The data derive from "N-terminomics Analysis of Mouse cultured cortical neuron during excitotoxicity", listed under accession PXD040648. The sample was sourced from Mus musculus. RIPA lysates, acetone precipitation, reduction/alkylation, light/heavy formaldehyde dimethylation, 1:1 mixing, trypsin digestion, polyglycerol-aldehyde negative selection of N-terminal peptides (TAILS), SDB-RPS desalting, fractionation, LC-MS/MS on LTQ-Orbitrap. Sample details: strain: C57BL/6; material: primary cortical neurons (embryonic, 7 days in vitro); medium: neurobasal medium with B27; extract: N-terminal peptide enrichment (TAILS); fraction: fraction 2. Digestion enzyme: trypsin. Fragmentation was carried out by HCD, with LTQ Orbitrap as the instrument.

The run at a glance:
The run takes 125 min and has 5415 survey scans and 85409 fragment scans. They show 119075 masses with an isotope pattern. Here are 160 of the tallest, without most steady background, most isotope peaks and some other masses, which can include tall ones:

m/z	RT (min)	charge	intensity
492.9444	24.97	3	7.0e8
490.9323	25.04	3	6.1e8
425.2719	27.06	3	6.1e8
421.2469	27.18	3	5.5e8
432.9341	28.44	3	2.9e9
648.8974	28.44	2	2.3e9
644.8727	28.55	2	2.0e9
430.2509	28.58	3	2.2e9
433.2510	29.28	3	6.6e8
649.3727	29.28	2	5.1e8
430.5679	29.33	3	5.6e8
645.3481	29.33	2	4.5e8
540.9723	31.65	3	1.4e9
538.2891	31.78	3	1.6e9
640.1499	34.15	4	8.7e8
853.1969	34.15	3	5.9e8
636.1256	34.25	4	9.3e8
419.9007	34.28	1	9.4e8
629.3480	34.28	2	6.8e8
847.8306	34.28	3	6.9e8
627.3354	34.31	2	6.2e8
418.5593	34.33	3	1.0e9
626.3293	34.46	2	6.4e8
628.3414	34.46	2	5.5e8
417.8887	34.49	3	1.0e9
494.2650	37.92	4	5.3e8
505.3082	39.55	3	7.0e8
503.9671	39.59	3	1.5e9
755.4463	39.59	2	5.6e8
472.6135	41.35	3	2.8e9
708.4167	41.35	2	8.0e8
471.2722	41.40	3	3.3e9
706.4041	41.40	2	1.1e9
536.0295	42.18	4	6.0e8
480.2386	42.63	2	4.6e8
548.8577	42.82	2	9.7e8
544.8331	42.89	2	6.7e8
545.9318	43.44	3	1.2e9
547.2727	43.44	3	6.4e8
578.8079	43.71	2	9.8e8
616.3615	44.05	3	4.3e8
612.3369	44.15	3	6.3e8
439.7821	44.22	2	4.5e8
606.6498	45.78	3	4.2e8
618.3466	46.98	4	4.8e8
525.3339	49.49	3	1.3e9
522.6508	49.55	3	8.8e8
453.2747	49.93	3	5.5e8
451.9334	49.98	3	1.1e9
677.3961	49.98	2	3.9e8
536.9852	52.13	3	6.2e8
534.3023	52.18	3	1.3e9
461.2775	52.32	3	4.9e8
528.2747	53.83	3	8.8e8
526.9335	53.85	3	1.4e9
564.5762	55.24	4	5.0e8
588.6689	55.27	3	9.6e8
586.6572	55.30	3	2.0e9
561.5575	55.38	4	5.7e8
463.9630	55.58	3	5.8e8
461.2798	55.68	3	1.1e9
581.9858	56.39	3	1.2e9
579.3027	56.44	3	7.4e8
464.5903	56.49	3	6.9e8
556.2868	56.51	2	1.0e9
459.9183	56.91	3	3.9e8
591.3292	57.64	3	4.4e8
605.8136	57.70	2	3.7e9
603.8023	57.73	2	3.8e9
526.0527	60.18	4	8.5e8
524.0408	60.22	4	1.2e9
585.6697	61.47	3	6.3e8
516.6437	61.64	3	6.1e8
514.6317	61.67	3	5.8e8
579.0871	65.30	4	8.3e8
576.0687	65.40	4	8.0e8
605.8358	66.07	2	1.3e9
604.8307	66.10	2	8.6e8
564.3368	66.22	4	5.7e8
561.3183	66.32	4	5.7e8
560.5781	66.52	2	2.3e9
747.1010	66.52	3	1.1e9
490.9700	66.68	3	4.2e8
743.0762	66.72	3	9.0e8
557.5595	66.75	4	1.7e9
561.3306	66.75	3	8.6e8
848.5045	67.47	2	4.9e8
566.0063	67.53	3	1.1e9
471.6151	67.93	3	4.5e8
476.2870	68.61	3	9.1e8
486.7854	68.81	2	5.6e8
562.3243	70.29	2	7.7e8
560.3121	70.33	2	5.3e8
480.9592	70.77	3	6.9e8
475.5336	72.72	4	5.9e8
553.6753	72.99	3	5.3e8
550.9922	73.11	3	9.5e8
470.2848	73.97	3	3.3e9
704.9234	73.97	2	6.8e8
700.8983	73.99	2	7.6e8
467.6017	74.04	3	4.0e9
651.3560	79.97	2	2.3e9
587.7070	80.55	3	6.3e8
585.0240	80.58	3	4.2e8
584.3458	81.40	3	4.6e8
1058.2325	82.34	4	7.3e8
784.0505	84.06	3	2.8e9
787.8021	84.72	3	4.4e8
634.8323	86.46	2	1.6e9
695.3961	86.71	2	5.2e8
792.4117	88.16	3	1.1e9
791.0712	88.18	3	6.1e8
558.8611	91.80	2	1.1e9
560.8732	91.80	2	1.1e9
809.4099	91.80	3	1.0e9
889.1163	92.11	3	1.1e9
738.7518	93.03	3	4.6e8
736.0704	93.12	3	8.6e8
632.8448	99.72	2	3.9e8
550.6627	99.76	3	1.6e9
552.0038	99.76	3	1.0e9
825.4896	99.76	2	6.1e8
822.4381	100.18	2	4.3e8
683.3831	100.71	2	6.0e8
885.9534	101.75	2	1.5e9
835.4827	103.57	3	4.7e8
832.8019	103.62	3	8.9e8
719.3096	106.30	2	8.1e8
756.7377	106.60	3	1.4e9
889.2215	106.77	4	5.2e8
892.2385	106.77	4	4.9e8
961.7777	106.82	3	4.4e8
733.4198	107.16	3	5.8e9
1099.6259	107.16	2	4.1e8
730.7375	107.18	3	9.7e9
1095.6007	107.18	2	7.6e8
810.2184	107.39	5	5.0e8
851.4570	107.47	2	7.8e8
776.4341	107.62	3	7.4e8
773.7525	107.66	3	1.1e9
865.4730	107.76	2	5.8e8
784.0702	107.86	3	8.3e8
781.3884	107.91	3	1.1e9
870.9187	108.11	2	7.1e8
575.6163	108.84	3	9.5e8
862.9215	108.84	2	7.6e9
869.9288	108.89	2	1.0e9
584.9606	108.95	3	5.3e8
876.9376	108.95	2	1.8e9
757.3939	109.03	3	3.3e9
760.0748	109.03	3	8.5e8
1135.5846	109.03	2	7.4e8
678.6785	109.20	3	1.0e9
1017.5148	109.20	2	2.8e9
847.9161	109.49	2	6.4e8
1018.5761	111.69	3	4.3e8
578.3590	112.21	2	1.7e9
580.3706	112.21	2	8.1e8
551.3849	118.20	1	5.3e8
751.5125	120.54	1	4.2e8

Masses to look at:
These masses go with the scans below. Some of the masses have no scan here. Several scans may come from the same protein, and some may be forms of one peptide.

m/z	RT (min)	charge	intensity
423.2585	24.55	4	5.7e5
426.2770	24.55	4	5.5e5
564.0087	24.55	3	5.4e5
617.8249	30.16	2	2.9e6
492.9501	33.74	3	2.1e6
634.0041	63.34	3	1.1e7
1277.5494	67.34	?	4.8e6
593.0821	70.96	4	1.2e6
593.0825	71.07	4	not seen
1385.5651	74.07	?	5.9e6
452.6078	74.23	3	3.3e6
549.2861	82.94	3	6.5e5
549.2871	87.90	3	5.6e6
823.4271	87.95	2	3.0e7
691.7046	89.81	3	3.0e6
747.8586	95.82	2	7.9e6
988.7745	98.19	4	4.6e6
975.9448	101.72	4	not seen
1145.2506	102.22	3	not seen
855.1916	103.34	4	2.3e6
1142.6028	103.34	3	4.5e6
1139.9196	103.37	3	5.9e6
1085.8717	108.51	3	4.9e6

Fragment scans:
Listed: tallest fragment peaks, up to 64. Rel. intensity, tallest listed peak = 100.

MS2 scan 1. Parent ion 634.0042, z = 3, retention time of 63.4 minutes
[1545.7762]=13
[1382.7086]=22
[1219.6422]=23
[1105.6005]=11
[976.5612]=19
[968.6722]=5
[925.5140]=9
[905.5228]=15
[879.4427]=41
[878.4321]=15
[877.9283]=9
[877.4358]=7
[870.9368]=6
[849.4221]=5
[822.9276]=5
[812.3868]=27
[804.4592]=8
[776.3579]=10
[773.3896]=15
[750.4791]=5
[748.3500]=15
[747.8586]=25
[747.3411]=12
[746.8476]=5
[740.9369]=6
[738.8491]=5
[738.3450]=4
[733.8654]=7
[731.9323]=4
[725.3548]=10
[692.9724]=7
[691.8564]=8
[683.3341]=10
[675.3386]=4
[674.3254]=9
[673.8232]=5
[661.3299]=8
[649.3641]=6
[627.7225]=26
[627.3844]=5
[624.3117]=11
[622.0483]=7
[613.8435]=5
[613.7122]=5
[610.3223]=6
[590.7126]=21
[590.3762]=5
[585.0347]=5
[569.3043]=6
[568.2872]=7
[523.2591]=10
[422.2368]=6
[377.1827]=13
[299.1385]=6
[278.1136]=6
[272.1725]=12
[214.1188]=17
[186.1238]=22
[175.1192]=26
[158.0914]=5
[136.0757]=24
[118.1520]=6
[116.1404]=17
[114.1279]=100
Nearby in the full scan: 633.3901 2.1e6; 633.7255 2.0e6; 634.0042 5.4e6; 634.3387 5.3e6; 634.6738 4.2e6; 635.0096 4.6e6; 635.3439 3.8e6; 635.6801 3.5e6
Interpretation: [Dimethyl]-INVYYNEATGGK[Dimethyl]YVPR (very likely)
Source protein: Tubulin beta-4B chain (Tubb4b, P68372)
Matched peaks: y1 = 175.12, y2 = 272.17, y3++ = 186.12, y8 = 905.52, y9 = 976.56, y10 = 1105.60, y11 = 1219.64, y11++ = 610.32, y12 = 1382.71, y12++ = 691.86, y13 = 1545.78, y13++ = 773.39, y14++ = 822.93, y1-NH3 = 158.09, y15-H2O++ = 870.94, b12-NH3++ = 675.34, a1 = 114.13, int(NV) = 214.12, int(YN) = 278.11, int(NVY) = 377.18, immonium Y = 136.08

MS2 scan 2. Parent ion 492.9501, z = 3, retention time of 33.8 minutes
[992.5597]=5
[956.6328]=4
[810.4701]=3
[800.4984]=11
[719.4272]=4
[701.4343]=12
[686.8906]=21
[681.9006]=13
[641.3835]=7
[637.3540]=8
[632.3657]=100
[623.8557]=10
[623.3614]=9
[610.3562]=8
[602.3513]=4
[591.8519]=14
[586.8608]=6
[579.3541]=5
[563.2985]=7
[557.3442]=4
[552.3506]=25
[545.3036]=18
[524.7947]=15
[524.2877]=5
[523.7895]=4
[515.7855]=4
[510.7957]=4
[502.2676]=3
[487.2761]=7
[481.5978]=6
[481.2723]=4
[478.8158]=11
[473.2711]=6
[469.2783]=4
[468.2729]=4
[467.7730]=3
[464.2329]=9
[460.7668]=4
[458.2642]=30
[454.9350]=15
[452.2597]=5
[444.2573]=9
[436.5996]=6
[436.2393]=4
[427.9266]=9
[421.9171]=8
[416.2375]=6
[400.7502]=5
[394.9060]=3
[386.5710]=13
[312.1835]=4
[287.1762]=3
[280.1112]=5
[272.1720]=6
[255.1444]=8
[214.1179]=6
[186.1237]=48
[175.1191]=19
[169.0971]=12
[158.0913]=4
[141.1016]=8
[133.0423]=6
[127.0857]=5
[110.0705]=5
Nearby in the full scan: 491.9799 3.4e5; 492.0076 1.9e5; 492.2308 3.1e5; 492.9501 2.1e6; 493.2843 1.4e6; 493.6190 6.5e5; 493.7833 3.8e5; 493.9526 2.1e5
Interpretation: NVC[Carbamidomethyl]FK[Dimethyl]VKTTVPR (very likely)
Source protein: Vesicle-associated membrane protein-associated protein B (Vapb, Q9QY76)
Matched peaks: y1 = 175.12, y2 = 272.17, y3++ = 186.12, y6 = 701.43, y7 = 800.50, y7++ = 400.75, y8 = 956.63, y8++ = 478.82, y9++ = 552.35, y10++ = 632.37, y11++ = 681.90, y11+++ = 454.94, b2 = 214.12, y1-NH3 = 158.09, y2-NH3 = 255.14, y10-H2O++ = 623.36, y10-NH3++ = 623.86, parent-NH3+++ = 487.28, int(C[Carbamidomethyl]FK[Dimethyl]) = 464.23, int(VC[Carbamidomethyl]FK[Dimethyl]) = 563.30, immonium C(cam) = 133.04

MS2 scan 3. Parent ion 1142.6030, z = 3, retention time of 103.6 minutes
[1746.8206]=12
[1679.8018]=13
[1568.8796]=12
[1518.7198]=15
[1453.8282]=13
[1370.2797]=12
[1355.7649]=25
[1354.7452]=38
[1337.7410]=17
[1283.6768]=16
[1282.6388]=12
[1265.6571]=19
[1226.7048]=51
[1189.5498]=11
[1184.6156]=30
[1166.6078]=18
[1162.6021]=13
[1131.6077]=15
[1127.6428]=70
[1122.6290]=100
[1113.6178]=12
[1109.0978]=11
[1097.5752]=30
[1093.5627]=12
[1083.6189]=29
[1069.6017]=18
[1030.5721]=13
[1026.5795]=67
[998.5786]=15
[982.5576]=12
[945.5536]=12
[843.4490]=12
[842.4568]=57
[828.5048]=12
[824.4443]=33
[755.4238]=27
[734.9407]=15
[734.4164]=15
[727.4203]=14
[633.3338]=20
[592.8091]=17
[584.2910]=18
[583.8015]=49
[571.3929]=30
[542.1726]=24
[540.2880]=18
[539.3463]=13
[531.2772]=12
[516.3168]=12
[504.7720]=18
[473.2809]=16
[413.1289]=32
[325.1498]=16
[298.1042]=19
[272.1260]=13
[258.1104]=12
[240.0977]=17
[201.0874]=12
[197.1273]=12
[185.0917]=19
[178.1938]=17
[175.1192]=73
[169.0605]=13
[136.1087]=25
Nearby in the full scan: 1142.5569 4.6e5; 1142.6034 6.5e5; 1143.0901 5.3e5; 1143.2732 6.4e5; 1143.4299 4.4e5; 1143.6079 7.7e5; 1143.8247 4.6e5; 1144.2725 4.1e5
Interpretation: [Dimethyl:2H(4)]-MK[Dimethyl:2H(4)]GSASESPSASVAEATTTDVQVTPTALLQLDR (toss-up)
Source protein: Ribosomal L1 domain-containing protein 1 (Rsl1d1, Q8BVY0), if the peptide is right
Matched peaks: y1 = 175.12, y7 = 828.50, y9 = 1026.58, y10 = 1127.64, y11 = 1226.70, y12 = 1354.75, y13 = 1453.83, y13++ = 727.42, y14 = 1568.88, b5 = 539.35, b7 = 755.42, b8 = 842.46, b11 = 1097.58, b12 = 1184.62, b12++ = 592.81, b13 = 1283.68, y12-NH3 = 1337.74, b8-H2O = 824.44, b10-H2O++ = 504.77, b11-H2O++ = 540.29, b12-H2O = 1166.61, b12-H2O++ = 583.80, b12-NH3++ = 584.29, b13-H2O = 1265.66, b13-H2O++ = 633.33, a1 = 136.11, int(SP) = 185.09, int(AE) = 201.09, int(SPS) = 272.13

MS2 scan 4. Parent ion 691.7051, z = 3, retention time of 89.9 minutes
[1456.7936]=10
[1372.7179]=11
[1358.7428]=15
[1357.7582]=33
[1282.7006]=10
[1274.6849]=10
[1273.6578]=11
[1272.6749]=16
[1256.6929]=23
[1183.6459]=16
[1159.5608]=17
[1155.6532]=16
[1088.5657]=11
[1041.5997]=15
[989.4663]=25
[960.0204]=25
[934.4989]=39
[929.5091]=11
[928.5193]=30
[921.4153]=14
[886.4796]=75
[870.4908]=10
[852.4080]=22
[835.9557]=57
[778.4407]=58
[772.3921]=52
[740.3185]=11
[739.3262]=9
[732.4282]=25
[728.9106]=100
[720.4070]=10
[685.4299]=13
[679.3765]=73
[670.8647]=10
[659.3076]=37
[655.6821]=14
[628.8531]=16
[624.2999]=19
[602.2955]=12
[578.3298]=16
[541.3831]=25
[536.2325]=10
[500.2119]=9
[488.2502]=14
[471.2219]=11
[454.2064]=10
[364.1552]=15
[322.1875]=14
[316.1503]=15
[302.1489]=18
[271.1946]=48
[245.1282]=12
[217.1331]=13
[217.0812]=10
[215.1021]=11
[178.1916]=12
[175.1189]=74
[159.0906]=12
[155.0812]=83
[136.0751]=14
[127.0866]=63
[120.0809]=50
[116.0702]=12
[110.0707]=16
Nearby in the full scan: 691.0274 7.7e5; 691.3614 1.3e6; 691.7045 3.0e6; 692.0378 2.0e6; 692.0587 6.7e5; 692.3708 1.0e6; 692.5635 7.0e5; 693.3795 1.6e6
Interpretation: GPFTDVVTTNLK[Dimethyl]LGNPTDR (very likely)
Source protein: Vesicle-associated membrane protein-associated protein B (Vapb, Q9QY76)
Matched peaks: y1 = 175.12, y4 = 488.25, y5 = 602.30, y6 = 659.31, y7 = 772.39, y8 = 928.52, y9 = 1041.60, y10 = 1155.65, y10++ = 578.33, y11 = 1256.69, y11++ = 628.85, y12 = 1357.76, y12++ = 679.38, y13 = 1456.79, y13++ = 728.91, y14++ = 778.44, y15++ = 835.96, y16++ = 886.48, y17++ = 960.02, b2 = 155.08, b3 = 302.15, y4-NH3 = 471.22, y12-NH3++ = 670.86, y13-NH3++ = 720.41, b5-H2O = 500.21, a2 = 127.09, int(DV) = 215.10, int(TD) = 217.08, int(PF-CO) = 217.13, int(PF) = 245.13, int(TDV) = 316.15, immonium F = 120.08

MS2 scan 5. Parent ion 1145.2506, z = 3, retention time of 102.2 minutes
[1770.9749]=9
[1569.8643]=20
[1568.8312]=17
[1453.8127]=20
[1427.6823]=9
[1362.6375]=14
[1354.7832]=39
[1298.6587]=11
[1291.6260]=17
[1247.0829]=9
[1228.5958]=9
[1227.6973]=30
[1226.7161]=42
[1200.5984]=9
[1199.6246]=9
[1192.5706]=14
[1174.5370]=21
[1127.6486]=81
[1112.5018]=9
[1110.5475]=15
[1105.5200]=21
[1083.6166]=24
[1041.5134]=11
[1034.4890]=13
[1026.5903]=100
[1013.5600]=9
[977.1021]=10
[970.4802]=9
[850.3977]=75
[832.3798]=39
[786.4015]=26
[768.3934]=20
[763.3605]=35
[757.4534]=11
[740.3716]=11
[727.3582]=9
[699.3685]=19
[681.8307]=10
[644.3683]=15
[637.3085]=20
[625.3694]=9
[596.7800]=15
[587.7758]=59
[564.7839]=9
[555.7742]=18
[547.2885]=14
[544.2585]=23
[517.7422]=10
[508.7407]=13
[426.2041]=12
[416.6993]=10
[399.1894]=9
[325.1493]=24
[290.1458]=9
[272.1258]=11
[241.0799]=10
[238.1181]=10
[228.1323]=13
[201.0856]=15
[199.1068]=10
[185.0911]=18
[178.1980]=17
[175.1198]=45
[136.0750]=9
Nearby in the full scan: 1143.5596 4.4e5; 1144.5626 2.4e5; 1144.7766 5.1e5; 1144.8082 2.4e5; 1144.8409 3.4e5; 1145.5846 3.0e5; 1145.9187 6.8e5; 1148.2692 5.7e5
Interpretation: [Dimethyl]-M[Oxidation]K[Dimethyl]GSASESPSASVAEATTTDVQVTPTALLQLDR (very likely)
Source protein: Ribosomal L1 domain-containing protein 1 (Rsl1d1, Q8BVY0)
Matched peaks: y1 = 175.12, y2 = 290.15, y5 = 644.37, y6 = 757.45, y9 = 1026.59, y10 = 1127.65, y11 = 1226.72, y12 = 1354.78, y13 = 1453.81, y16 = 1770.97, b5 = 547.29, b7 = 763.36, b8 = 850.40, b10 = 1034.49, b10++ = 517.74, b11 = 1105.52, b12 = 1192.57, b12++ = 596.78, b13 = 1291.63, b14 = 1362.64, b14++ = 681.83, b17++ = 832.38, b7-CH4SO = 699.37, b8-CH4SO = 786.40, b8-H2O++ = 416.70, b10-CH4SO = 970.48, b10-H2O++ = 508.74, b11-H2O++ = 544.26, b12-H2O = 1174.54, b12-H2O++ = 587.78, b13-H2O++ = 637.31, b14-CH4SO = 1298.66, int(SP) = 185.09, int(TP) = 199.11, int(AE) = 201.09, int(VQ) = 228.13, int(SPS) = 272.13

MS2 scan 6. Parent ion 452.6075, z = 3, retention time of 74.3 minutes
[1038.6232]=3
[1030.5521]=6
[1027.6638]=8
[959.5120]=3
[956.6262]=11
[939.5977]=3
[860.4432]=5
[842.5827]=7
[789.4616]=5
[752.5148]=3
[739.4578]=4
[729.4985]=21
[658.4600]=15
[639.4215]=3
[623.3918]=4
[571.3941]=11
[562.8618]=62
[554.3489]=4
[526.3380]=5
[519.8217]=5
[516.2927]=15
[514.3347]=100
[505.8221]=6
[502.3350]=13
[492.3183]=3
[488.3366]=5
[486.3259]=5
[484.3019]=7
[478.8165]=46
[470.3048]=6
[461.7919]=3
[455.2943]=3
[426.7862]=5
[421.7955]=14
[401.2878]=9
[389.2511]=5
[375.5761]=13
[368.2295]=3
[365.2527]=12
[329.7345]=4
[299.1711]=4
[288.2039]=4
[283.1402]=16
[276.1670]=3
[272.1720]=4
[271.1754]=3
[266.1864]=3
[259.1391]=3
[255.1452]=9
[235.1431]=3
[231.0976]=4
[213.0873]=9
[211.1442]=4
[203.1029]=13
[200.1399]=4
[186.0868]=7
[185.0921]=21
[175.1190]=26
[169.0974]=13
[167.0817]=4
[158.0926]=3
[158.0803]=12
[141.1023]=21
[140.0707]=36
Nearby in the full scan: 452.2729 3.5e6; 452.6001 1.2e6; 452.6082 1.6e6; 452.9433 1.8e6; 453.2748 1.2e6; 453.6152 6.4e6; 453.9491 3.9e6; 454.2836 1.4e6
Interpretation: unknown

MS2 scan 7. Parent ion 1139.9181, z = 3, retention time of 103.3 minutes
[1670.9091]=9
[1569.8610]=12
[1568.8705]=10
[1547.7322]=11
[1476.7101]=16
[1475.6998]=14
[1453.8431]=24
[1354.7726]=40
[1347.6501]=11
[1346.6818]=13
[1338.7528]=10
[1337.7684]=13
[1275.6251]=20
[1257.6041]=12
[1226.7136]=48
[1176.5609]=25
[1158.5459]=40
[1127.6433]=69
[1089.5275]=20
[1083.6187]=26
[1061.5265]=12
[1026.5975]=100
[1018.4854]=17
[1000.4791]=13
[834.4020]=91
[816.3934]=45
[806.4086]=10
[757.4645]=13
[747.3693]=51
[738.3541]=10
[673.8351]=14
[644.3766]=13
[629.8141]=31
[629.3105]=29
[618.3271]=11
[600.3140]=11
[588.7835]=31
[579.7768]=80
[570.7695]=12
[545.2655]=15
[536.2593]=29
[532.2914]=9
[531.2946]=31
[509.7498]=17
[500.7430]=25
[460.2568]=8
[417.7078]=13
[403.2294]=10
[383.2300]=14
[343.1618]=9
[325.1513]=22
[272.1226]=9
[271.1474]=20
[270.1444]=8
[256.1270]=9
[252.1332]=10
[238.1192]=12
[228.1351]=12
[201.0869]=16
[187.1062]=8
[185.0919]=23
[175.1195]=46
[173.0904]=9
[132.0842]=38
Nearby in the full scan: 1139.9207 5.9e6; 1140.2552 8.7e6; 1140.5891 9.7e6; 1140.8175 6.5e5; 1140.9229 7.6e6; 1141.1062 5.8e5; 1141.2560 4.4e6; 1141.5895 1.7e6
Relative to scan 5, this peptide measures about 16.00 Da lighter. Recurring here: that scan's y1, y5, y6, y9, y10, y11, y12 and y13. Shifted by that mass, divided by the ion's charge: scan 5's b5 to 531.29, b7 to 747.37, b8 to 834.40, b10 to 1018.49, b10++ to 509.75.
Interpretation: [Dimethyl]-MK[Dimethyl]GSASESPSASVAEATTTDVQVTPTALLQLDR (very likely)
Source protein: Ribosomal L1 domain-containing protein 1 (Rsl1d1, Q8BVY0)
Matched peaks: y1 = 175.12, y3 = 403.23, y5 = 644.38, y6 = 757.46, y9 = 1026.60, y10 = 1127.64, y11 = 1226.71, y12 = 1354.77, y13 = 1453.84, y14 = 1568.87, b4 = 460.26, b5 = 531.29, b6 = 618.33, b7 = 747.37, b8 = 834.40, b8++ = 417.71, b10 = 1018.49, b10++ = 509.75, b11 = 1089.53, b11++ = 545.27, b12 = 1176.56, b12++ = 588.78, b13 = 1275.63, b14 = 1346.68, b14++ = 673.84, b15 = 1475.70, b15++ = 738.35, y12-NH3 = 1337.77, b6-H2O = 600.31, b8-H2O = 816.39, b10-H2O = 1000.48, b10-H2O++ = 500.74, b11-H2O++ = 536.26, b12-H2O = 1158.55, b12-H2O++ = 579.78, b13-H2O = 1257.60, b13-H2O++ = 629.31, b13-NH3++ = 629.81, a1 = 132.08, a8 = 806.41, a11 = 1061.53, int(SP) = 185.09, int(SV) = 187.11, int(AE) = 201.09, int(VQ) = 228.14, int(PTA-H2O) = 252.13, int(PTA) = 270.14, int(SPS) = 272.12, int(DVQ) = 343.16, int(PTAL) = 383.23, b15 M+1 = 1476.71, y14 M+1 = 1569.86

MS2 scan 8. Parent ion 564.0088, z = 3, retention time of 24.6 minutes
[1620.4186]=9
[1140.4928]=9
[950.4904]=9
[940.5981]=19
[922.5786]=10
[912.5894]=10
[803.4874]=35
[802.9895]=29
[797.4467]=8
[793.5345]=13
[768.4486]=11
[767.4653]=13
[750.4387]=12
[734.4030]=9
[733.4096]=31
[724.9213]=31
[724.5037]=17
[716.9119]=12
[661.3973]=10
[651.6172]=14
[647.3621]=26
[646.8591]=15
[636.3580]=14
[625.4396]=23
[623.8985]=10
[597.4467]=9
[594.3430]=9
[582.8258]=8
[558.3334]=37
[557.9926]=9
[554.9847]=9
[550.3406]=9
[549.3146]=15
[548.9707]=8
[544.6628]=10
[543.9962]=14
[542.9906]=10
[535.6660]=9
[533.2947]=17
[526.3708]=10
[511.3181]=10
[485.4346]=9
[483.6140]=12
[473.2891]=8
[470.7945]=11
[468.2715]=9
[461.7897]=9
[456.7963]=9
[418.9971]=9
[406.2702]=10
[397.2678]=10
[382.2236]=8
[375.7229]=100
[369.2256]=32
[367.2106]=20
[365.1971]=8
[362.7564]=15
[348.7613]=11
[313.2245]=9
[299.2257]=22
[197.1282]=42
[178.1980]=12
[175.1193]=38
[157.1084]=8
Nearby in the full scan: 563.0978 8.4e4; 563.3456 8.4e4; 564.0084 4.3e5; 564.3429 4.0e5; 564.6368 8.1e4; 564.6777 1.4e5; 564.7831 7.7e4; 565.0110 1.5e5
Interpretation: [Dimethyl]-GK[Dimethyl]K[Dimethyl]QVVSEPQRPPR (very likely)
Source protein: Isoform 3 of Transmembrane protein 237 (Tmem237, Q3V0J1-3)
Matched peaks: y1 = 175.12, y3 = 369.23, y6 = 750.44, y6++ = 375.72, y9++ = 533.29, y10++ = 582.83, y11++ = 646.86, y12++ = 724.92, y12+++ = 483.61, y13++ = 802.99, b4 = 526.37, b5 = 625.44, b5++ = 313.22, b6 = 724.50, b6++ = 362.76, b7++ = 406.27, b8++ = 470.79, b11++ = 661.40, y1-H2O = 157.11, y5-NH3 = 636.36, y6-NH3 = 733.41, y6-NH3++ = 367.21, b7-H2O = 793.53, b7-H2O++ = 397.27, b8-H2O = 922.58, b8-H2O++ = 461.79, a5 = 597.45, parent-NH3+++ = 558.33, int(PQR) = 382.22, y13++ M+1 = 803.49

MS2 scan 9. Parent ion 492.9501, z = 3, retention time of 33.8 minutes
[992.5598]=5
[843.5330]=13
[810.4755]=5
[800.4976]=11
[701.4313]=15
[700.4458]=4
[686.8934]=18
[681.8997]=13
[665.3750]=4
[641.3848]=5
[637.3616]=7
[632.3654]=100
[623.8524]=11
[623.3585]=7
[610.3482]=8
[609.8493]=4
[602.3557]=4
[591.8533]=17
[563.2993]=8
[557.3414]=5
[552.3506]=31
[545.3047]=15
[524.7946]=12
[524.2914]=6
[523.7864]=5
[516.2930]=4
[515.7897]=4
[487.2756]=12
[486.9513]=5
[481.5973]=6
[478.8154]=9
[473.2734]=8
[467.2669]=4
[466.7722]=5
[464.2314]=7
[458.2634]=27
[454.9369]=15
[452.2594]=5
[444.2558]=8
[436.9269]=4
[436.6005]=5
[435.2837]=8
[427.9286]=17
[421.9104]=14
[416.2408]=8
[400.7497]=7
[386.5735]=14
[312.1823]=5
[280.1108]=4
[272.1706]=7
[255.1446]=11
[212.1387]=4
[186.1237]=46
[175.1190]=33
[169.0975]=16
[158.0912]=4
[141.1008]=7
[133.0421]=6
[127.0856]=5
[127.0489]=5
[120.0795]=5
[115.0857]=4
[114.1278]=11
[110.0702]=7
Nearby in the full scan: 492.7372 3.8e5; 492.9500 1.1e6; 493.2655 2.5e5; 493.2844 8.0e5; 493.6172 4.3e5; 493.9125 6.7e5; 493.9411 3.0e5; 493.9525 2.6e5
Same precursor as scan 2 and at about the same time. Shared peaks include scan 2's y6, y7, y7++, y8++, y9++, y10++, y11++ and y11+++.
Interpretation: NVC[Carbamidomethyl]FK[Dimethyl]VKTTVPR (very likely)
Source protein: Vesicle-associated membrane protein-associated protein B (Vapb, Q9QY76)
Matched peaks: y1 = 175.12, y2 = 272.17, y3++ = 186.12, y6 = 701.43, y7 = 800.50, y7++ = 400.75, y8++ = 478.82, y9++ = 552.35, y10++ = 632.37, y10+++ = 421.91, y11++ = 681.90, y11+++ = 454.94, y1-NH3 = 158.09, y2-NH3 = 255.14, y10-H2O++ = 623.36, y10-NH3++ = 623.85, parent-H2O+++ = 486.95, parent-NH3+++ = 487.28, int(C[Carbamidomethyl]FK[Dimethyl]) = 464.23, int(VC[Carbamidomethyl]FK[Dimethyl]) = 563.30, immonium F = 120.08, immonium C(cam) = 133.04

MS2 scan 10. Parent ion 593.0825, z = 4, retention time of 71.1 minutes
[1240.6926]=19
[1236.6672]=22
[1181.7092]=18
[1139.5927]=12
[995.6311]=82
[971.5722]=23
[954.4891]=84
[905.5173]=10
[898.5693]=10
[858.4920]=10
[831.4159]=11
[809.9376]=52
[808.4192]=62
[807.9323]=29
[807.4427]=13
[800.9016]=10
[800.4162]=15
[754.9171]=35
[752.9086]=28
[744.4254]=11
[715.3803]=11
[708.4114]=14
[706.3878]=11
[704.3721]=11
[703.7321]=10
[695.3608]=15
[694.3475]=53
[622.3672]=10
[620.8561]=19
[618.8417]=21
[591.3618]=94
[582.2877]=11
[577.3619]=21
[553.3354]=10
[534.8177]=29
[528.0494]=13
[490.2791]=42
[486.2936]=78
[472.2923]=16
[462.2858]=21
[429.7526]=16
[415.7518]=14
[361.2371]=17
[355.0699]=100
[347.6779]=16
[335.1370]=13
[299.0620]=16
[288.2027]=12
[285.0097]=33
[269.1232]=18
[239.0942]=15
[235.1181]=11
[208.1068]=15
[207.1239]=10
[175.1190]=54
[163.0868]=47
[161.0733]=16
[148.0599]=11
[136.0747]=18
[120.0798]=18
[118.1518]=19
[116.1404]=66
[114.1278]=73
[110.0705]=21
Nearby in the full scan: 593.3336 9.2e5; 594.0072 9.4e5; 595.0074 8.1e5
Interpretation: DTEK[Dimethyl]K[Dimethyl]SIIPLPHPVRPEDIE (long shot)
Source protein: N-alpha-acetyltransferase 20 (Naa20, P61600), if the peptide is right
Matched peaks: y1 = 148.06, y8 = 954.49, b7 = 858.49, b7++ = 429.75, b8 = 971.57, b8++ = 486.29, b9++ = 534.82, b10 = 1181.71, b10++ = 591.36, b12++ = 708.41, b16+++ = 622.37, b18+++ = 703.73, int(PVRPED) = 694.35, immonium H = 110.07

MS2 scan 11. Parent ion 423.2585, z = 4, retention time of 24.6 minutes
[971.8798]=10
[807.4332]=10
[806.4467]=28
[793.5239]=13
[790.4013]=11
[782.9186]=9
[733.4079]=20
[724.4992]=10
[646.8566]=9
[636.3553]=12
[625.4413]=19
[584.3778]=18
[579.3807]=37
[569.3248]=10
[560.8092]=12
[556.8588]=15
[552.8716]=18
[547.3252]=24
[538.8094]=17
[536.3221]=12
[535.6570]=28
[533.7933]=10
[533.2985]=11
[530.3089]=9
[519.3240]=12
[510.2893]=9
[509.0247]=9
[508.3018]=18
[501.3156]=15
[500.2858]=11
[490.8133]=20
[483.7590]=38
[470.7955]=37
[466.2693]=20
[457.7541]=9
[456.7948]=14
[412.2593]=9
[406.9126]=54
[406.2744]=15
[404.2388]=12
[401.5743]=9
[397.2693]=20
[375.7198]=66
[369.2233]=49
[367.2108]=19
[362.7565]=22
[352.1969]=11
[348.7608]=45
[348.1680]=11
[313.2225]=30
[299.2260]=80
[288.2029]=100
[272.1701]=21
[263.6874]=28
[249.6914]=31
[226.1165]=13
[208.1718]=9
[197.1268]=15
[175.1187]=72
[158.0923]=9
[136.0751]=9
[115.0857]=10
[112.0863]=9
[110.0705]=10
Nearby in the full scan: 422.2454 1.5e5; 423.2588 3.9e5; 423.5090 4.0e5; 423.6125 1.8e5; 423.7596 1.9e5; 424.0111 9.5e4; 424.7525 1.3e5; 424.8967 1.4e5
The same neutral mass as scan 8, at another charge and at about the same time. Recurring here: scan 8's b6++, b7++, b8++, y1, y3, y6++, y9++ and y11++.
Interpretation: [Dimethyl]-GK[Dimethyl]K[Dimethyl]QVVSEPQRPPR (very likely)
Source protein: Isoform 3 of Transmembrane protein 237 (Tmem237, Q3V0J1-3)
Matched peaks: y1 = 175.12, y2 = 272.17, y3 = 369.22, y6++ = 375.72, y8++ = 483.76, y9++ = 533.30, y11++ = 646.86, y13+++ = 535.66, b4++ = 263.69, b5 = 625.44, b5++ = 313.22, b6 = 724.50, b6++ = 362.76, b7++ = 406.27, b8++ = 470.80, b9++ = 519.32, y1-NH3 = 158.09, y3-NH3 = 352.20, y4-NH3 = 508.30, y5-NH3 = 636.36, y6-NH3 = 733.41, y6-NH3++ = 367.21, b7-H2O = 793.52, b7-H2O++ = 397.27, int(PQ) = 226.12, immonium R-NH3 = 112.09

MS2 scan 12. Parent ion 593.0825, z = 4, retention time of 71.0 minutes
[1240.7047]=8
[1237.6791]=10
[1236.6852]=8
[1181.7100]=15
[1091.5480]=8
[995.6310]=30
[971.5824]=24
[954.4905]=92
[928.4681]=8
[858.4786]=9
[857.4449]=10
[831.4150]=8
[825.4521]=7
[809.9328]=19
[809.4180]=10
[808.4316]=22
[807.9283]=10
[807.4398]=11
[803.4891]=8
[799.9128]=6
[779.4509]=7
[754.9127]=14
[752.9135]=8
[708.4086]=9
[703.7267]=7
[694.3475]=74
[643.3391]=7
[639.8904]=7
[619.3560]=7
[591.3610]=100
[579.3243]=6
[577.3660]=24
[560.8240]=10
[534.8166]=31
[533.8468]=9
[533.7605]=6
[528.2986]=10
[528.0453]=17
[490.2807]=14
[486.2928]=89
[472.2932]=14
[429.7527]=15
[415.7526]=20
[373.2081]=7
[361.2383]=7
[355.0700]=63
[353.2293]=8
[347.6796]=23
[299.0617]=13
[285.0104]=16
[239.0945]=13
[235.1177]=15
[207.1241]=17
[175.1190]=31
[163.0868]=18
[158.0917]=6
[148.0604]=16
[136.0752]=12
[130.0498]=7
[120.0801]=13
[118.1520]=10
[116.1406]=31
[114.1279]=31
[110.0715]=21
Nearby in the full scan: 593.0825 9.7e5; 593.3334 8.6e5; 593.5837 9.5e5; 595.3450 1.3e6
Interpretation: DTEK[Dimethyl]K[Dimethyl]SIIPLPHPVRPEDIE (likely)
Source protein: N-alpha-acetyltransferase 20 (Naa20, P61600), if the peptide is right
Matched peaks: y1 = 148.06, y7 = 857.44, y8 = 954.49, y9 = 1091.55, b6++ = 373.21, b7 = 858.48, b7++ = 429.75, b8 = 971.58, b8++ = 486.29, b9++ = 534.82, b10 = 1181.71, b10++ = 591.36, b11++ = 639.89, b12++ = 708.41, b18+++ = 703.73, y1-H2O = 130.05, int(PVR) = 353.23, int(PVRPE) = 579.32, int(PVRPED) = 694.35, immonium H = 110.07

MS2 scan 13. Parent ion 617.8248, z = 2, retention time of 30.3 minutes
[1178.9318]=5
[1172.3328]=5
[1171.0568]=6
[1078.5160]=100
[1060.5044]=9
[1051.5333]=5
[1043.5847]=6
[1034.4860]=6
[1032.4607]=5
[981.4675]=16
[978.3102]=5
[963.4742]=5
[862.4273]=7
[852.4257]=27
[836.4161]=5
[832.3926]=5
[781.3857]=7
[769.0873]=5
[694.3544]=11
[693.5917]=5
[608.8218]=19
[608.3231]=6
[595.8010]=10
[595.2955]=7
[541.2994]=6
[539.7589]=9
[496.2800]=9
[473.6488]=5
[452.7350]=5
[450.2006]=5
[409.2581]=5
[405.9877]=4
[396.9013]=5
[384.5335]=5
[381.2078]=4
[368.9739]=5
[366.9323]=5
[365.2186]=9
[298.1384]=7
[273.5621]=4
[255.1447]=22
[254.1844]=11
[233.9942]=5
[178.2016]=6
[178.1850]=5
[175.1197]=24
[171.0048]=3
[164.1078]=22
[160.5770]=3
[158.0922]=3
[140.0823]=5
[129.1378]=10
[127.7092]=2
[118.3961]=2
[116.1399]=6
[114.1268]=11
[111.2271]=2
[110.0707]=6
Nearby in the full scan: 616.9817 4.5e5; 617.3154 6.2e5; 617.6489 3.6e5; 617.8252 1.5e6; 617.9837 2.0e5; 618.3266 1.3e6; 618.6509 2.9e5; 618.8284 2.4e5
Interpretation: K[Dimethyl]PEASSFSTPR (likely) or [Dimethyl]-KPEASSFSTPR (long shot)
Same sequence; the site is what is uncertain.
Source protein: Ribosomal L1 domain-containing protein 1 (Rsl1d1, Q8BVY0)
Matched peaks, assuming the first: y1 = 175.12, y6 = 694.35, y7 = 781.39, y8 = 852.43, y9 = 981.47, y10 = 1078.52, y10++ = 539.76, b2 = 254.18, b5 = 541.30, b8 = 862.43, b9 = 963.47, y1-NH3 = 158.09, y2-NH3 = 255.14, y10-H2O = 1060.50, b3-H2O = 365.22, a1 = 129.14, parent-H2O++ = 608.82, int(PEA) = 298.14

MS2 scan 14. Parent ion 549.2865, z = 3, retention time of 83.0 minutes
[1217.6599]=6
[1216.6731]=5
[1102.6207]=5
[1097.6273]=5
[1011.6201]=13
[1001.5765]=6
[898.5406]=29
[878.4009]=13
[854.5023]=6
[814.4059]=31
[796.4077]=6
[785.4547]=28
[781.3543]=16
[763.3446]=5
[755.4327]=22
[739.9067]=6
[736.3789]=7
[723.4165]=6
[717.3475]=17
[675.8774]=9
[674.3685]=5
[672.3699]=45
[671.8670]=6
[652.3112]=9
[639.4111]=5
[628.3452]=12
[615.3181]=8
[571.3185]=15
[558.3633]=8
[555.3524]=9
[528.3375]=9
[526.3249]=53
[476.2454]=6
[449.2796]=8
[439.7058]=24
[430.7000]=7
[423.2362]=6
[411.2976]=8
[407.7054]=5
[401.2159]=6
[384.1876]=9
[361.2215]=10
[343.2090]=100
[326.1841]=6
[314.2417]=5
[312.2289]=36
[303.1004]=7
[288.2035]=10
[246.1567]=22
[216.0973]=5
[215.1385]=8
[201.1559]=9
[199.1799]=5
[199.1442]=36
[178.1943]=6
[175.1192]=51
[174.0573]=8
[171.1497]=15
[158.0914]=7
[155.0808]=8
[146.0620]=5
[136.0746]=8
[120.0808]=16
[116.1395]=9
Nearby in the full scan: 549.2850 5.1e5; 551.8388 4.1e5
Interpretation: [Dimethyl]-AVLVDLEPGTM[Oxidation]DSVR (very likely)
Source protein: Tubulin beta-4B chain (Tubb4b, P68372) (or a close relative)
Matched peaks: y1 = 175.12, y3 = 361.22, y4 = 476.25, y7 = 781.35, y8 = 878.40, y8++ = 439.71, b2 = 199.14, b3 = 312.23, b4 = 411.30, b5 = 526.32, b6 = 639.41, y1-NH3 = 158.09, y3-H2O = 343.21, y7-H2O = 763.34, y8-CH4SO = 814.41, y8-CH4SO++ = 407.71, y8-H2O++ = 430.70, a2 = 171.15, int(PG) = 155.08

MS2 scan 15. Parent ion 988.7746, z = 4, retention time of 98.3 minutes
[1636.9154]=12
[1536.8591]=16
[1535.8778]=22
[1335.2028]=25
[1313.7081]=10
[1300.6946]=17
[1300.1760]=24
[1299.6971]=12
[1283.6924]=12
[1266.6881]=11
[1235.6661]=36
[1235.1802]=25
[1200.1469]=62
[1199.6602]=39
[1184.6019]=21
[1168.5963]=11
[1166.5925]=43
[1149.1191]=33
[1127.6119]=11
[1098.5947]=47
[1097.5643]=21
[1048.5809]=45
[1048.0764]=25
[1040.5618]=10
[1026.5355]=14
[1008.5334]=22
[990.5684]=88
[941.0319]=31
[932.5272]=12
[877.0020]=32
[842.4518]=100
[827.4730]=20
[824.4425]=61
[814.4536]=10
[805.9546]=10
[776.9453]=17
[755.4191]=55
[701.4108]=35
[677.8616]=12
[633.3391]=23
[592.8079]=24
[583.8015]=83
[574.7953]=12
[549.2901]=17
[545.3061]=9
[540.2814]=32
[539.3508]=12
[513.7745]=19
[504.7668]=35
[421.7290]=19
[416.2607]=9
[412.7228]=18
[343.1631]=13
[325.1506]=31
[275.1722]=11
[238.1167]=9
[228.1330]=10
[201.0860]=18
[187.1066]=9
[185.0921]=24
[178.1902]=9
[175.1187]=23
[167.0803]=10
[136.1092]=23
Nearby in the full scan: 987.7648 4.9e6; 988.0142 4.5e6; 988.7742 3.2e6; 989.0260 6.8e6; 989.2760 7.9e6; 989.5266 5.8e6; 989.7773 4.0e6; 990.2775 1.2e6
Interpretation: [Dimethyl:2H(4)]-MK[Dimethyl:2H(4)]GSASESPSASVAEATTTDVQVTPTALLQLDREQIR (very likely)
Source protein: Ribosomal L1 domain-containing protein 1 (Rsl1d1, Q8BVY0)
Matched peaks: y1 = 175.12, y3 = 416.26, y4 = 545.31, y5 = 701.41, y13++ = 776.95, y14++ = 827.47, y15++ = 877.00, y16++ = 941.03, y17++ = 990.57, y18++ = 1048.08, y19++ = 1098.59, y20++ = 1149.12, y21++ = 1199.66, y22++ = 1235.18, y23++ = 1299.70, y24++ = 1335.20, b5 = 539.35, b7 = 755.42, b8 = 842.45, b8++ = 421.73, b10 = 1026.54, b10++ = 513.77, b11 = 1097.56, b11++ = 549.29, b12 = 1184.60, b12++ = 592.81, b13 = 1283.69, b14++ = 677.86, y8-NH3 = 1040.56, y13-NH3 = 1535.88, y14-NH3 = 1636.92, y16-NH3++ = 932.53, b8-H2O = 824.44, b8-H2O++ = 412.72, b10-H2O = 1008.53, b10-H2O++ = 504.77, b11-H2O++ = 540.28, b12-H2O = 1166.59, b12-H2O++ = 583.80, b13-H2O++ = 633.34, a1 = 136.11, a8 = 814.45, int(SP-H2O) = 167.08, int(SP) = 185.09, int(SV) = 187.11, int(AE) = 201.09, int(VQ) = 228.13, int(DVQ) = 343.16, y18++ M+1 = 1048.58

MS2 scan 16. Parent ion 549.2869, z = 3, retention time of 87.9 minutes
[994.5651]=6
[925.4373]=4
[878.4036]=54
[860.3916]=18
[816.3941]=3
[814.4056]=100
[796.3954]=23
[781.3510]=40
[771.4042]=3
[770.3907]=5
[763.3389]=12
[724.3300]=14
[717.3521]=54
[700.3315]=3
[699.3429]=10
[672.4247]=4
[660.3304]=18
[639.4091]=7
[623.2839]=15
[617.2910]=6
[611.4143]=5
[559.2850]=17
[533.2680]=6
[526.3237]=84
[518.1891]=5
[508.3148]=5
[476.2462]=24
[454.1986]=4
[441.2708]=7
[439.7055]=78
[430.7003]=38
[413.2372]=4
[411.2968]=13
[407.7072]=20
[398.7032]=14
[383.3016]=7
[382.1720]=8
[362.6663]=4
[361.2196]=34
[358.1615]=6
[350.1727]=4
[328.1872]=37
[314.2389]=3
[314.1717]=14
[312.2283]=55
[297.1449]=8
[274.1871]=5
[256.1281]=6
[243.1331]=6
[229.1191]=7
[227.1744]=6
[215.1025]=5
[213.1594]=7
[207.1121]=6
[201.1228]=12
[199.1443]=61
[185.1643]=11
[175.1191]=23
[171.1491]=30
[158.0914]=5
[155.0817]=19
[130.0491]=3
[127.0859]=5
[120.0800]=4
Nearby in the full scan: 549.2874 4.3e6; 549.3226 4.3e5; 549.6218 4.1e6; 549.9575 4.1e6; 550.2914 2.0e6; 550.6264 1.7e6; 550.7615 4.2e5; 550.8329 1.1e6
The same precursor as scan 14, but 5 min later. Shared peaks include scan 14's b5, b6, y1, y3, y4, y7, y8 and y8++.
Interpretation: [Dimethyl]-AVLVDLEPGTM[Oxidation]DSVR (very likely)
Source protein: Tubulin beta-4B chain (Tubb4b, P68372) (or a close relative)
Matched peaks: y1 = 175.12, y2 = 274.19, y3 = 361.22, y4 = 476.25, y5 = 623.28, y6 = 724.33, y6++ = 362.67, y7 = 781.35, y8 = 878.40, y8++ = 439.71, b2 = 199.14, b3 = 312.23, b4 = 411.30, b5 = 526.32, b6 = 639.41, y1-NH3 = 158.09, y5-CH4SO = 559.29, y6-CH4SO = 660.33, y7-CH4SO = 717.35, y7-H2O = 763.34, y7-H2O++ = 382.17, y8-CH4SO = 814.41, y8-H2O = 860.39, y8-CH4SO++ = 407.71, y8-H2O++ = 430.70, b5-H2O = 508.31, a2 = 171.15, a4 = 383.30, a6 = 611.41, int(PG-CO) = 127.09, int(PG) = 155.08, int(VL-CO) = 185.16, int(DL-CO) = 201.12, int(VL) = 213.16, int(VD) = 215.10, int(DL) = 229.12, int(LE) = 243.13, int(PGT) = 256.13, int(LVD) = 328.19, int(DLE) = 358.16, int(LVDL) = 441.27, int(PGTM[Oxidation]D) = 518.19

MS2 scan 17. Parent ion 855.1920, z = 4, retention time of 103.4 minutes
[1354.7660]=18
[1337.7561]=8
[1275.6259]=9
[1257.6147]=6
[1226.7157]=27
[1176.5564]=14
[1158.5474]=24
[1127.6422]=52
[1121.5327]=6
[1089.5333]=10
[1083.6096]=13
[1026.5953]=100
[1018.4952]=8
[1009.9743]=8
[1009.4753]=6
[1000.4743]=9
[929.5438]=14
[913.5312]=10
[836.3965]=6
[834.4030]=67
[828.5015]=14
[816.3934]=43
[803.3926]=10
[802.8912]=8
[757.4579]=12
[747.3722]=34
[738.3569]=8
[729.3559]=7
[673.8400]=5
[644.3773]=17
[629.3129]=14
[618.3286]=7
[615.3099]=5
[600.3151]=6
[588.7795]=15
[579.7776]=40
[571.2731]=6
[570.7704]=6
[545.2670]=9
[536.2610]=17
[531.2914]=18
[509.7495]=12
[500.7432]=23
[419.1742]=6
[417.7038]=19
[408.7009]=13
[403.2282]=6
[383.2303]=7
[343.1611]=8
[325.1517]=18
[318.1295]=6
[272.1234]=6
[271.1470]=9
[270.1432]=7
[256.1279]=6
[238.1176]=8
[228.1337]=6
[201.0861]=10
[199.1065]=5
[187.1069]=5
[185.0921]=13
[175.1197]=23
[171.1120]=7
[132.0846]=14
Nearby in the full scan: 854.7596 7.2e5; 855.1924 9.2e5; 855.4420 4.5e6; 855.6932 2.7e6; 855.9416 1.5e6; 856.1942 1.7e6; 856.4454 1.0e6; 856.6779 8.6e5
Same neutral mass as scan 7, in a different charge state and at about the same time. The peaks in common include scan 7's y1, y3, y5, y6, y9, y10, y11 and y12.
Interpretation: [Dimethyl]-MK[Dimethyl]GSASESPSASVAEATTTDVQVTPTALLQLDR (very likely)
Source protein: Ribosomal L1 domain-containing protein 1 (Rsl1d1, Q8BVY0)
Matched peaks: y1 = 175.12, y3 = 403.23, y5 = 644.38, y6 = 757.46, y7 = 828.50, y8 = 929.54, y9 = 1026.60, y10 = 1127.64, y11 = 1226.72, y12 = 1354.77, b5 = 531.29, b6 = 618.33, b7 = 747.37, b8 = 834.40, b8++ = 417.70, b10 = 1018.50, b10++ = 509.75, b11 = 1089.53, b11++ = 545.27, b12 = 1176.56, b12++ = 588.78, b13 = 1275.63, b14++ = 673.84, b15++ = 738.36, y12-NH3 = 1337.76, b6-H2O = 600.32, b7-H2O = 729.36, b8-H2O = 816.39, b8-H2O++ = 408.70, b10-H2O = 1000.47, b10-H2O++ = 500.74, b11-H2O++ = 536.26, b12-H2O = 1158.55, b12-H2O++ = 579.78, b13-H2O = 1257.61, b13-H2O++ = 629.31, a1 = 132.08, int(VA) = 171.11, int(SP) = 185.09, int(SV) = 187.11, int(TP) = 199.11, int(AE) = 201.09, int(VQ) = 228.13, int(PSA-H2O) = 238.12, int(PSA) = 256.13, int(PTA) = 270.14, int(SPS) = 272.12, int(TTD) = 318.13, int(DVQ) = 343.16, int(PTAL) = 383.23

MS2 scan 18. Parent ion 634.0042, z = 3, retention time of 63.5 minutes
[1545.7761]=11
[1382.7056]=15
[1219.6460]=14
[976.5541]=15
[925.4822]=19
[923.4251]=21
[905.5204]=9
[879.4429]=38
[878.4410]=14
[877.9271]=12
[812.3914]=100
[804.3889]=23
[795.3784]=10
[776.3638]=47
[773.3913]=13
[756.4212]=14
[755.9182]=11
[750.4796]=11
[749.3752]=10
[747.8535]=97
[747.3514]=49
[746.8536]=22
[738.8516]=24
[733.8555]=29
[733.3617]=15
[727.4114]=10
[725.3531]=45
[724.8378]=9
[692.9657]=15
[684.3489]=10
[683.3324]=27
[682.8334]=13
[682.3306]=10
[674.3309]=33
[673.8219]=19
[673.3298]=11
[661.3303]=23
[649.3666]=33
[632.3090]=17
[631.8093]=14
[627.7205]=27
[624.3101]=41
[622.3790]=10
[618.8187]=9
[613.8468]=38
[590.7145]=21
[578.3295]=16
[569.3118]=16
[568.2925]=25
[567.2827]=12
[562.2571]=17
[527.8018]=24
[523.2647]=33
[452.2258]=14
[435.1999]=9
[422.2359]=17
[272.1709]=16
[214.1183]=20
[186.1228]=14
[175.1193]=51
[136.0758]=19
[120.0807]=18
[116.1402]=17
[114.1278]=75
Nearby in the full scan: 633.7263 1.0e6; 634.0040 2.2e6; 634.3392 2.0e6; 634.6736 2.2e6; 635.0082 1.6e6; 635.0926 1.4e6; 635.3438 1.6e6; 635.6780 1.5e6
Same precursor as scan 1 and at about the same time. Shared peaks include that scan's y2, y3++, y8, y9, y11, y12, y13 and y13++.
Interpretation: [Dimethyl]-INVYYNEATGGK[Dimethyl]YVPR (very likely)
Source protein: Tubulin beta-4B chain (Tubb4b, P68372)
Matched peaks: y1 = 175.12, y2 = 272.17, y3++ = 186.12, y8 = 905.52, y9 = 976.55, y11 = 1219.65, y12 = 1382.71, y13 = 1545.78, y13++ = 773.39, y12-NH3++ = 683.33, a1 = 114.13, immonium Y = 136.08

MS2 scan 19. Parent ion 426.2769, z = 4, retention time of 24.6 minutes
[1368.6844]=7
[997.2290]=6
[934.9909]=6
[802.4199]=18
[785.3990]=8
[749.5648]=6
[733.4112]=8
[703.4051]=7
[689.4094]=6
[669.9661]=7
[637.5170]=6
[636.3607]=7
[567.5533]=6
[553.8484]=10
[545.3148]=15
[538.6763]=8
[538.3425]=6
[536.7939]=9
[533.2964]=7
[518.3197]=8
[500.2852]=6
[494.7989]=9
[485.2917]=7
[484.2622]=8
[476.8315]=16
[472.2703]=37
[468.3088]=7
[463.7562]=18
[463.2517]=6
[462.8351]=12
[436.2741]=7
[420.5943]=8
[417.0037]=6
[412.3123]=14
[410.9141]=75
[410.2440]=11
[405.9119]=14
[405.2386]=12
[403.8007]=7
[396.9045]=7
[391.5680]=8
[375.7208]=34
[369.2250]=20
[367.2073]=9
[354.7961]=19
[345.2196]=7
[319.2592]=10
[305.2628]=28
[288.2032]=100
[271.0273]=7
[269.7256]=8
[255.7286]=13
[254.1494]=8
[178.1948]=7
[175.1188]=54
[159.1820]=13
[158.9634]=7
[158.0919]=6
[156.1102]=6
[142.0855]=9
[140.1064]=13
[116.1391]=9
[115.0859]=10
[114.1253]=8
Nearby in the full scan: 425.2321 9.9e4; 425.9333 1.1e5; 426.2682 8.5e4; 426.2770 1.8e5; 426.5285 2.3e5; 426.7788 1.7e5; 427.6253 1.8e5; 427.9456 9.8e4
Compared with scan 11, this peptide measures about 12.07 Da heavier. Shared peaks include that scan's y1, y3, y6++ and y9++. Shifted by that mass, divided by the ion's charge: scan 11's b4++ to 269.73, b5 to 637.52, b5++ to 319.26, b7++ to 412.31, b8++ to 476.83.
Interpretation: [Dimethyl:2H(4)]-GK[Dimethyl:2H(4)]K[Dimethyl:2H(4)]QVVSEPQRPPR (very likely)
Source protein: Isoform 3 of Transmembrane protein 237 (Tmem237, Q3V0J1-3)
Matched peaks: y1 = 175.12, y3 = 369.23, y6++ = 375.72, y9++ = 533.30, y13+++ = 538.34, b4++ = 269.73, b5 = 637.52, b5++ = 319.26, b7++ = 412.31, b8++ = 476.83, y1-NH3 = 158.09, y5-NH3 = 636.36, y6-NH3 = 733.41, y6-NH3++ = 367.21, b7-NH3++ = 403.80, y13+++ M+1 = 538.68

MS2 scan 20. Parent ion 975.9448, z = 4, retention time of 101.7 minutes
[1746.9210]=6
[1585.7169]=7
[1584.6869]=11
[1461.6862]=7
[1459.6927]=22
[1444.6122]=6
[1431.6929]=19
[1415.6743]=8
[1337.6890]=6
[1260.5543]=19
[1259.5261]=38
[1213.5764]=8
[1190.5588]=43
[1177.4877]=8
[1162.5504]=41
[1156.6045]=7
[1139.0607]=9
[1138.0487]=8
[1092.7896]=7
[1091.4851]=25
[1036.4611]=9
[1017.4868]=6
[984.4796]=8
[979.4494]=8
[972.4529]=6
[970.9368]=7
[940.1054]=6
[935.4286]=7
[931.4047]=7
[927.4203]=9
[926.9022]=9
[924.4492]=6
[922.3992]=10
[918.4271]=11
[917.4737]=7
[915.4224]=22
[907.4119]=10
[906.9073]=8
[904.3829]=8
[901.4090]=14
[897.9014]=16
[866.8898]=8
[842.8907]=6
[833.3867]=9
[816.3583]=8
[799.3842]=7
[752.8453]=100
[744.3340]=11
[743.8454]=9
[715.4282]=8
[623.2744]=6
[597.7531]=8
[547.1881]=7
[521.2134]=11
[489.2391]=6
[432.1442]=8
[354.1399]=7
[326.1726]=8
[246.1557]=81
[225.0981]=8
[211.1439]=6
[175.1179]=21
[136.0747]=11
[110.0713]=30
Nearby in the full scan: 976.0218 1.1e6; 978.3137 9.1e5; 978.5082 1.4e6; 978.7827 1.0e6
Interpretation: [Acetyl]-MEEIDRFQVPTAHSEMQPLDPAAASISDRDC[Carbamidomethyl]DAR (very likely)
Source protein: 2310028H24Rik protein (Fam219a, A2ANP1)
Matched peaks: y1 = 175.12, y2 = 246.16, y4 = 521.21, y10++ = 597.75, y14++ = 752.85, y16++ = 866.89, y17++ = 915.42, y18++ = 979.45, b3 = 432.14, b6 = 816.36, b8 = 1091.49, b9 = 1190.56, b12 = 1459.69, b15++ = 906.91, b16++ = 972.45, b17++ = 1036.46, y10-NH3 = 1177.49, y14-H2O++ = 743.85, y14-NH3++ = 744.33, y18-NH3++ = 970.94, b14-H2O++ = 833.39, b15-H2O++ = 897.90, a9 = 1162.55, a12 = 1431.69, int(PL) = 211.14, int(HS) = 225.10, int(PLD) = 326.17, int(HSE) = 354.14, int(PTAHSE) = 623.27, immonium H = 110.07, b15++ M+1 = 907.41

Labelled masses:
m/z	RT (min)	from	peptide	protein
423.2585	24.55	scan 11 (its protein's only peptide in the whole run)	[Dimethyl]-GK[Dimethyl]K[Dimethyl]QVVSEPQRPPR	Tmem237 (rests on one peptide)
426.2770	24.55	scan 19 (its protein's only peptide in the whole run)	[Dimethyl:2H(4)]-GK[Dimethyl:2H(4)]K[Dimethyl:2H(4)]QVVSEPQRPPR	Tmem237 (rests on one peptide)
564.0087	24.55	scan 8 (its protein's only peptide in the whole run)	[Dimethyl]-GK[Dimethyl]K[Dimethyl]QVVSEPQRPPR	Tmem237 (rests on one peptide)
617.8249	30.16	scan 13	K[Dimethyl]PEASSFSTPR (site uncertain)	Rsl1d1
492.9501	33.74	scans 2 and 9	NVC[Carbamidomethyl]FK[Dimethyl]VKTTVPR	Vapb
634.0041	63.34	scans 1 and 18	[Dimethyl]-INVYYNEATGGK[Dimethyl]YVPR	Tubb4b
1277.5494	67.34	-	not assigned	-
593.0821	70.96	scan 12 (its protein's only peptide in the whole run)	DTEK[Dimethyl]K[Dimethyl]SIIPLPHPVRPEDIE (uncertain)	Naa20, if the peptide is right (rests on one peptide)
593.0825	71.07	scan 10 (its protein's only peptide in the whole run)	DTEK[Dimethyl]K[Dimethyl]SIIPLPHPVRPEDIE (only a guess)	Naa20, if the peptide is right (rests on one peptide)
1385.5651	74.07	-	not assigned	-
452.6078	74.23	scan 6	not assigned	-
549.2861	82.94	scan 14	[Dimethyl]-AVLVDLEPGTM[Oxidation]DSVR	Tubb4b (or a close relative)
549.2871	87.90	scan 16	[Dimethyl]-AVLVDLEPGTM[Oxidation]DSVR	Tubb4b (or a close relative)
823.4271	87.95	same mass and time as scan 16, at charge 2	[Dimethyl]-AVLVDLEPGTM[Oxidation]DSVR	Tubb4b (or a close relative)
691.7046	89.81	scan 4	GPFTDVVTTNLK[Dimethyl]LGNPTDR	Vapb
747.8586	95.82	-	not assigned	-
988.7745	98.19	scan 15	[Dimethyl:2H(4)]-MK[Dimethyl:2H(4)]GSASESPSASVAEATTTDVQVTPTALLQLDREQIR	Rsl1d1
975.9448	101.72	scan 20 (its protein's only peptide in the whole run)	[Acetyl]-MEEIDRFQVPTAHSEMQPLDPAAASISDRDC[Carbamidomethyl]DAR	Fam219a (rests on one peptide)
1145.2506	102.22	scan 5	[Dimethyl]-M[Oxidation]K[Dimethyl]GSASESPSASVAEATTTDVQVTPTALLQLDR	Rsl1d1
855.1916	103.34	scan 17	[Dimethyl]-MK[Dimethyl]GSASESPSASVAEATTTDVQVTPTALLQLDR	Rsl1d1
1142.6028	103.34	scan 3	[Dimethyl:2H(4)]-MK[Dimethyl:2H(4)]GSASESPSASVAEATTTDVQVTPTALLQLDR (only a guess)	Rsl1d1, if the peptide is right
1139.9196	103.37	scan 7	[Dimethyl]-MK[Dimethyl]GSASESPSASVAEATTTDVQVTPTALLQLDR	Rsl1d1
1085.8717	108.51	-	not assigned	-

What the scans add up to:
- Scans 1, 14, 16 and 18: 2 peptides of Tubulin beta-4B chain (Tubb4b, P68372). These scans cover residues 47-77 of its 445 residues. 1 of the peptides could also come from a close relative.
- Scans 2, 4 and 9: 2 peptides of Vesicle-associated membrane protein-associated protein B (Vapb, Q9QY76). These scans cover residues 20-50 of its 243 residues.
- Scans 5, 7, 13, 15 and 17: 3 peptides of Ribosomal L1 domain-containing protein 1 (Rsl1d1, Q8BVY0). These scans cover residues 1-37 and 421-431 of its 452 residues. Scan 3 may belong here too.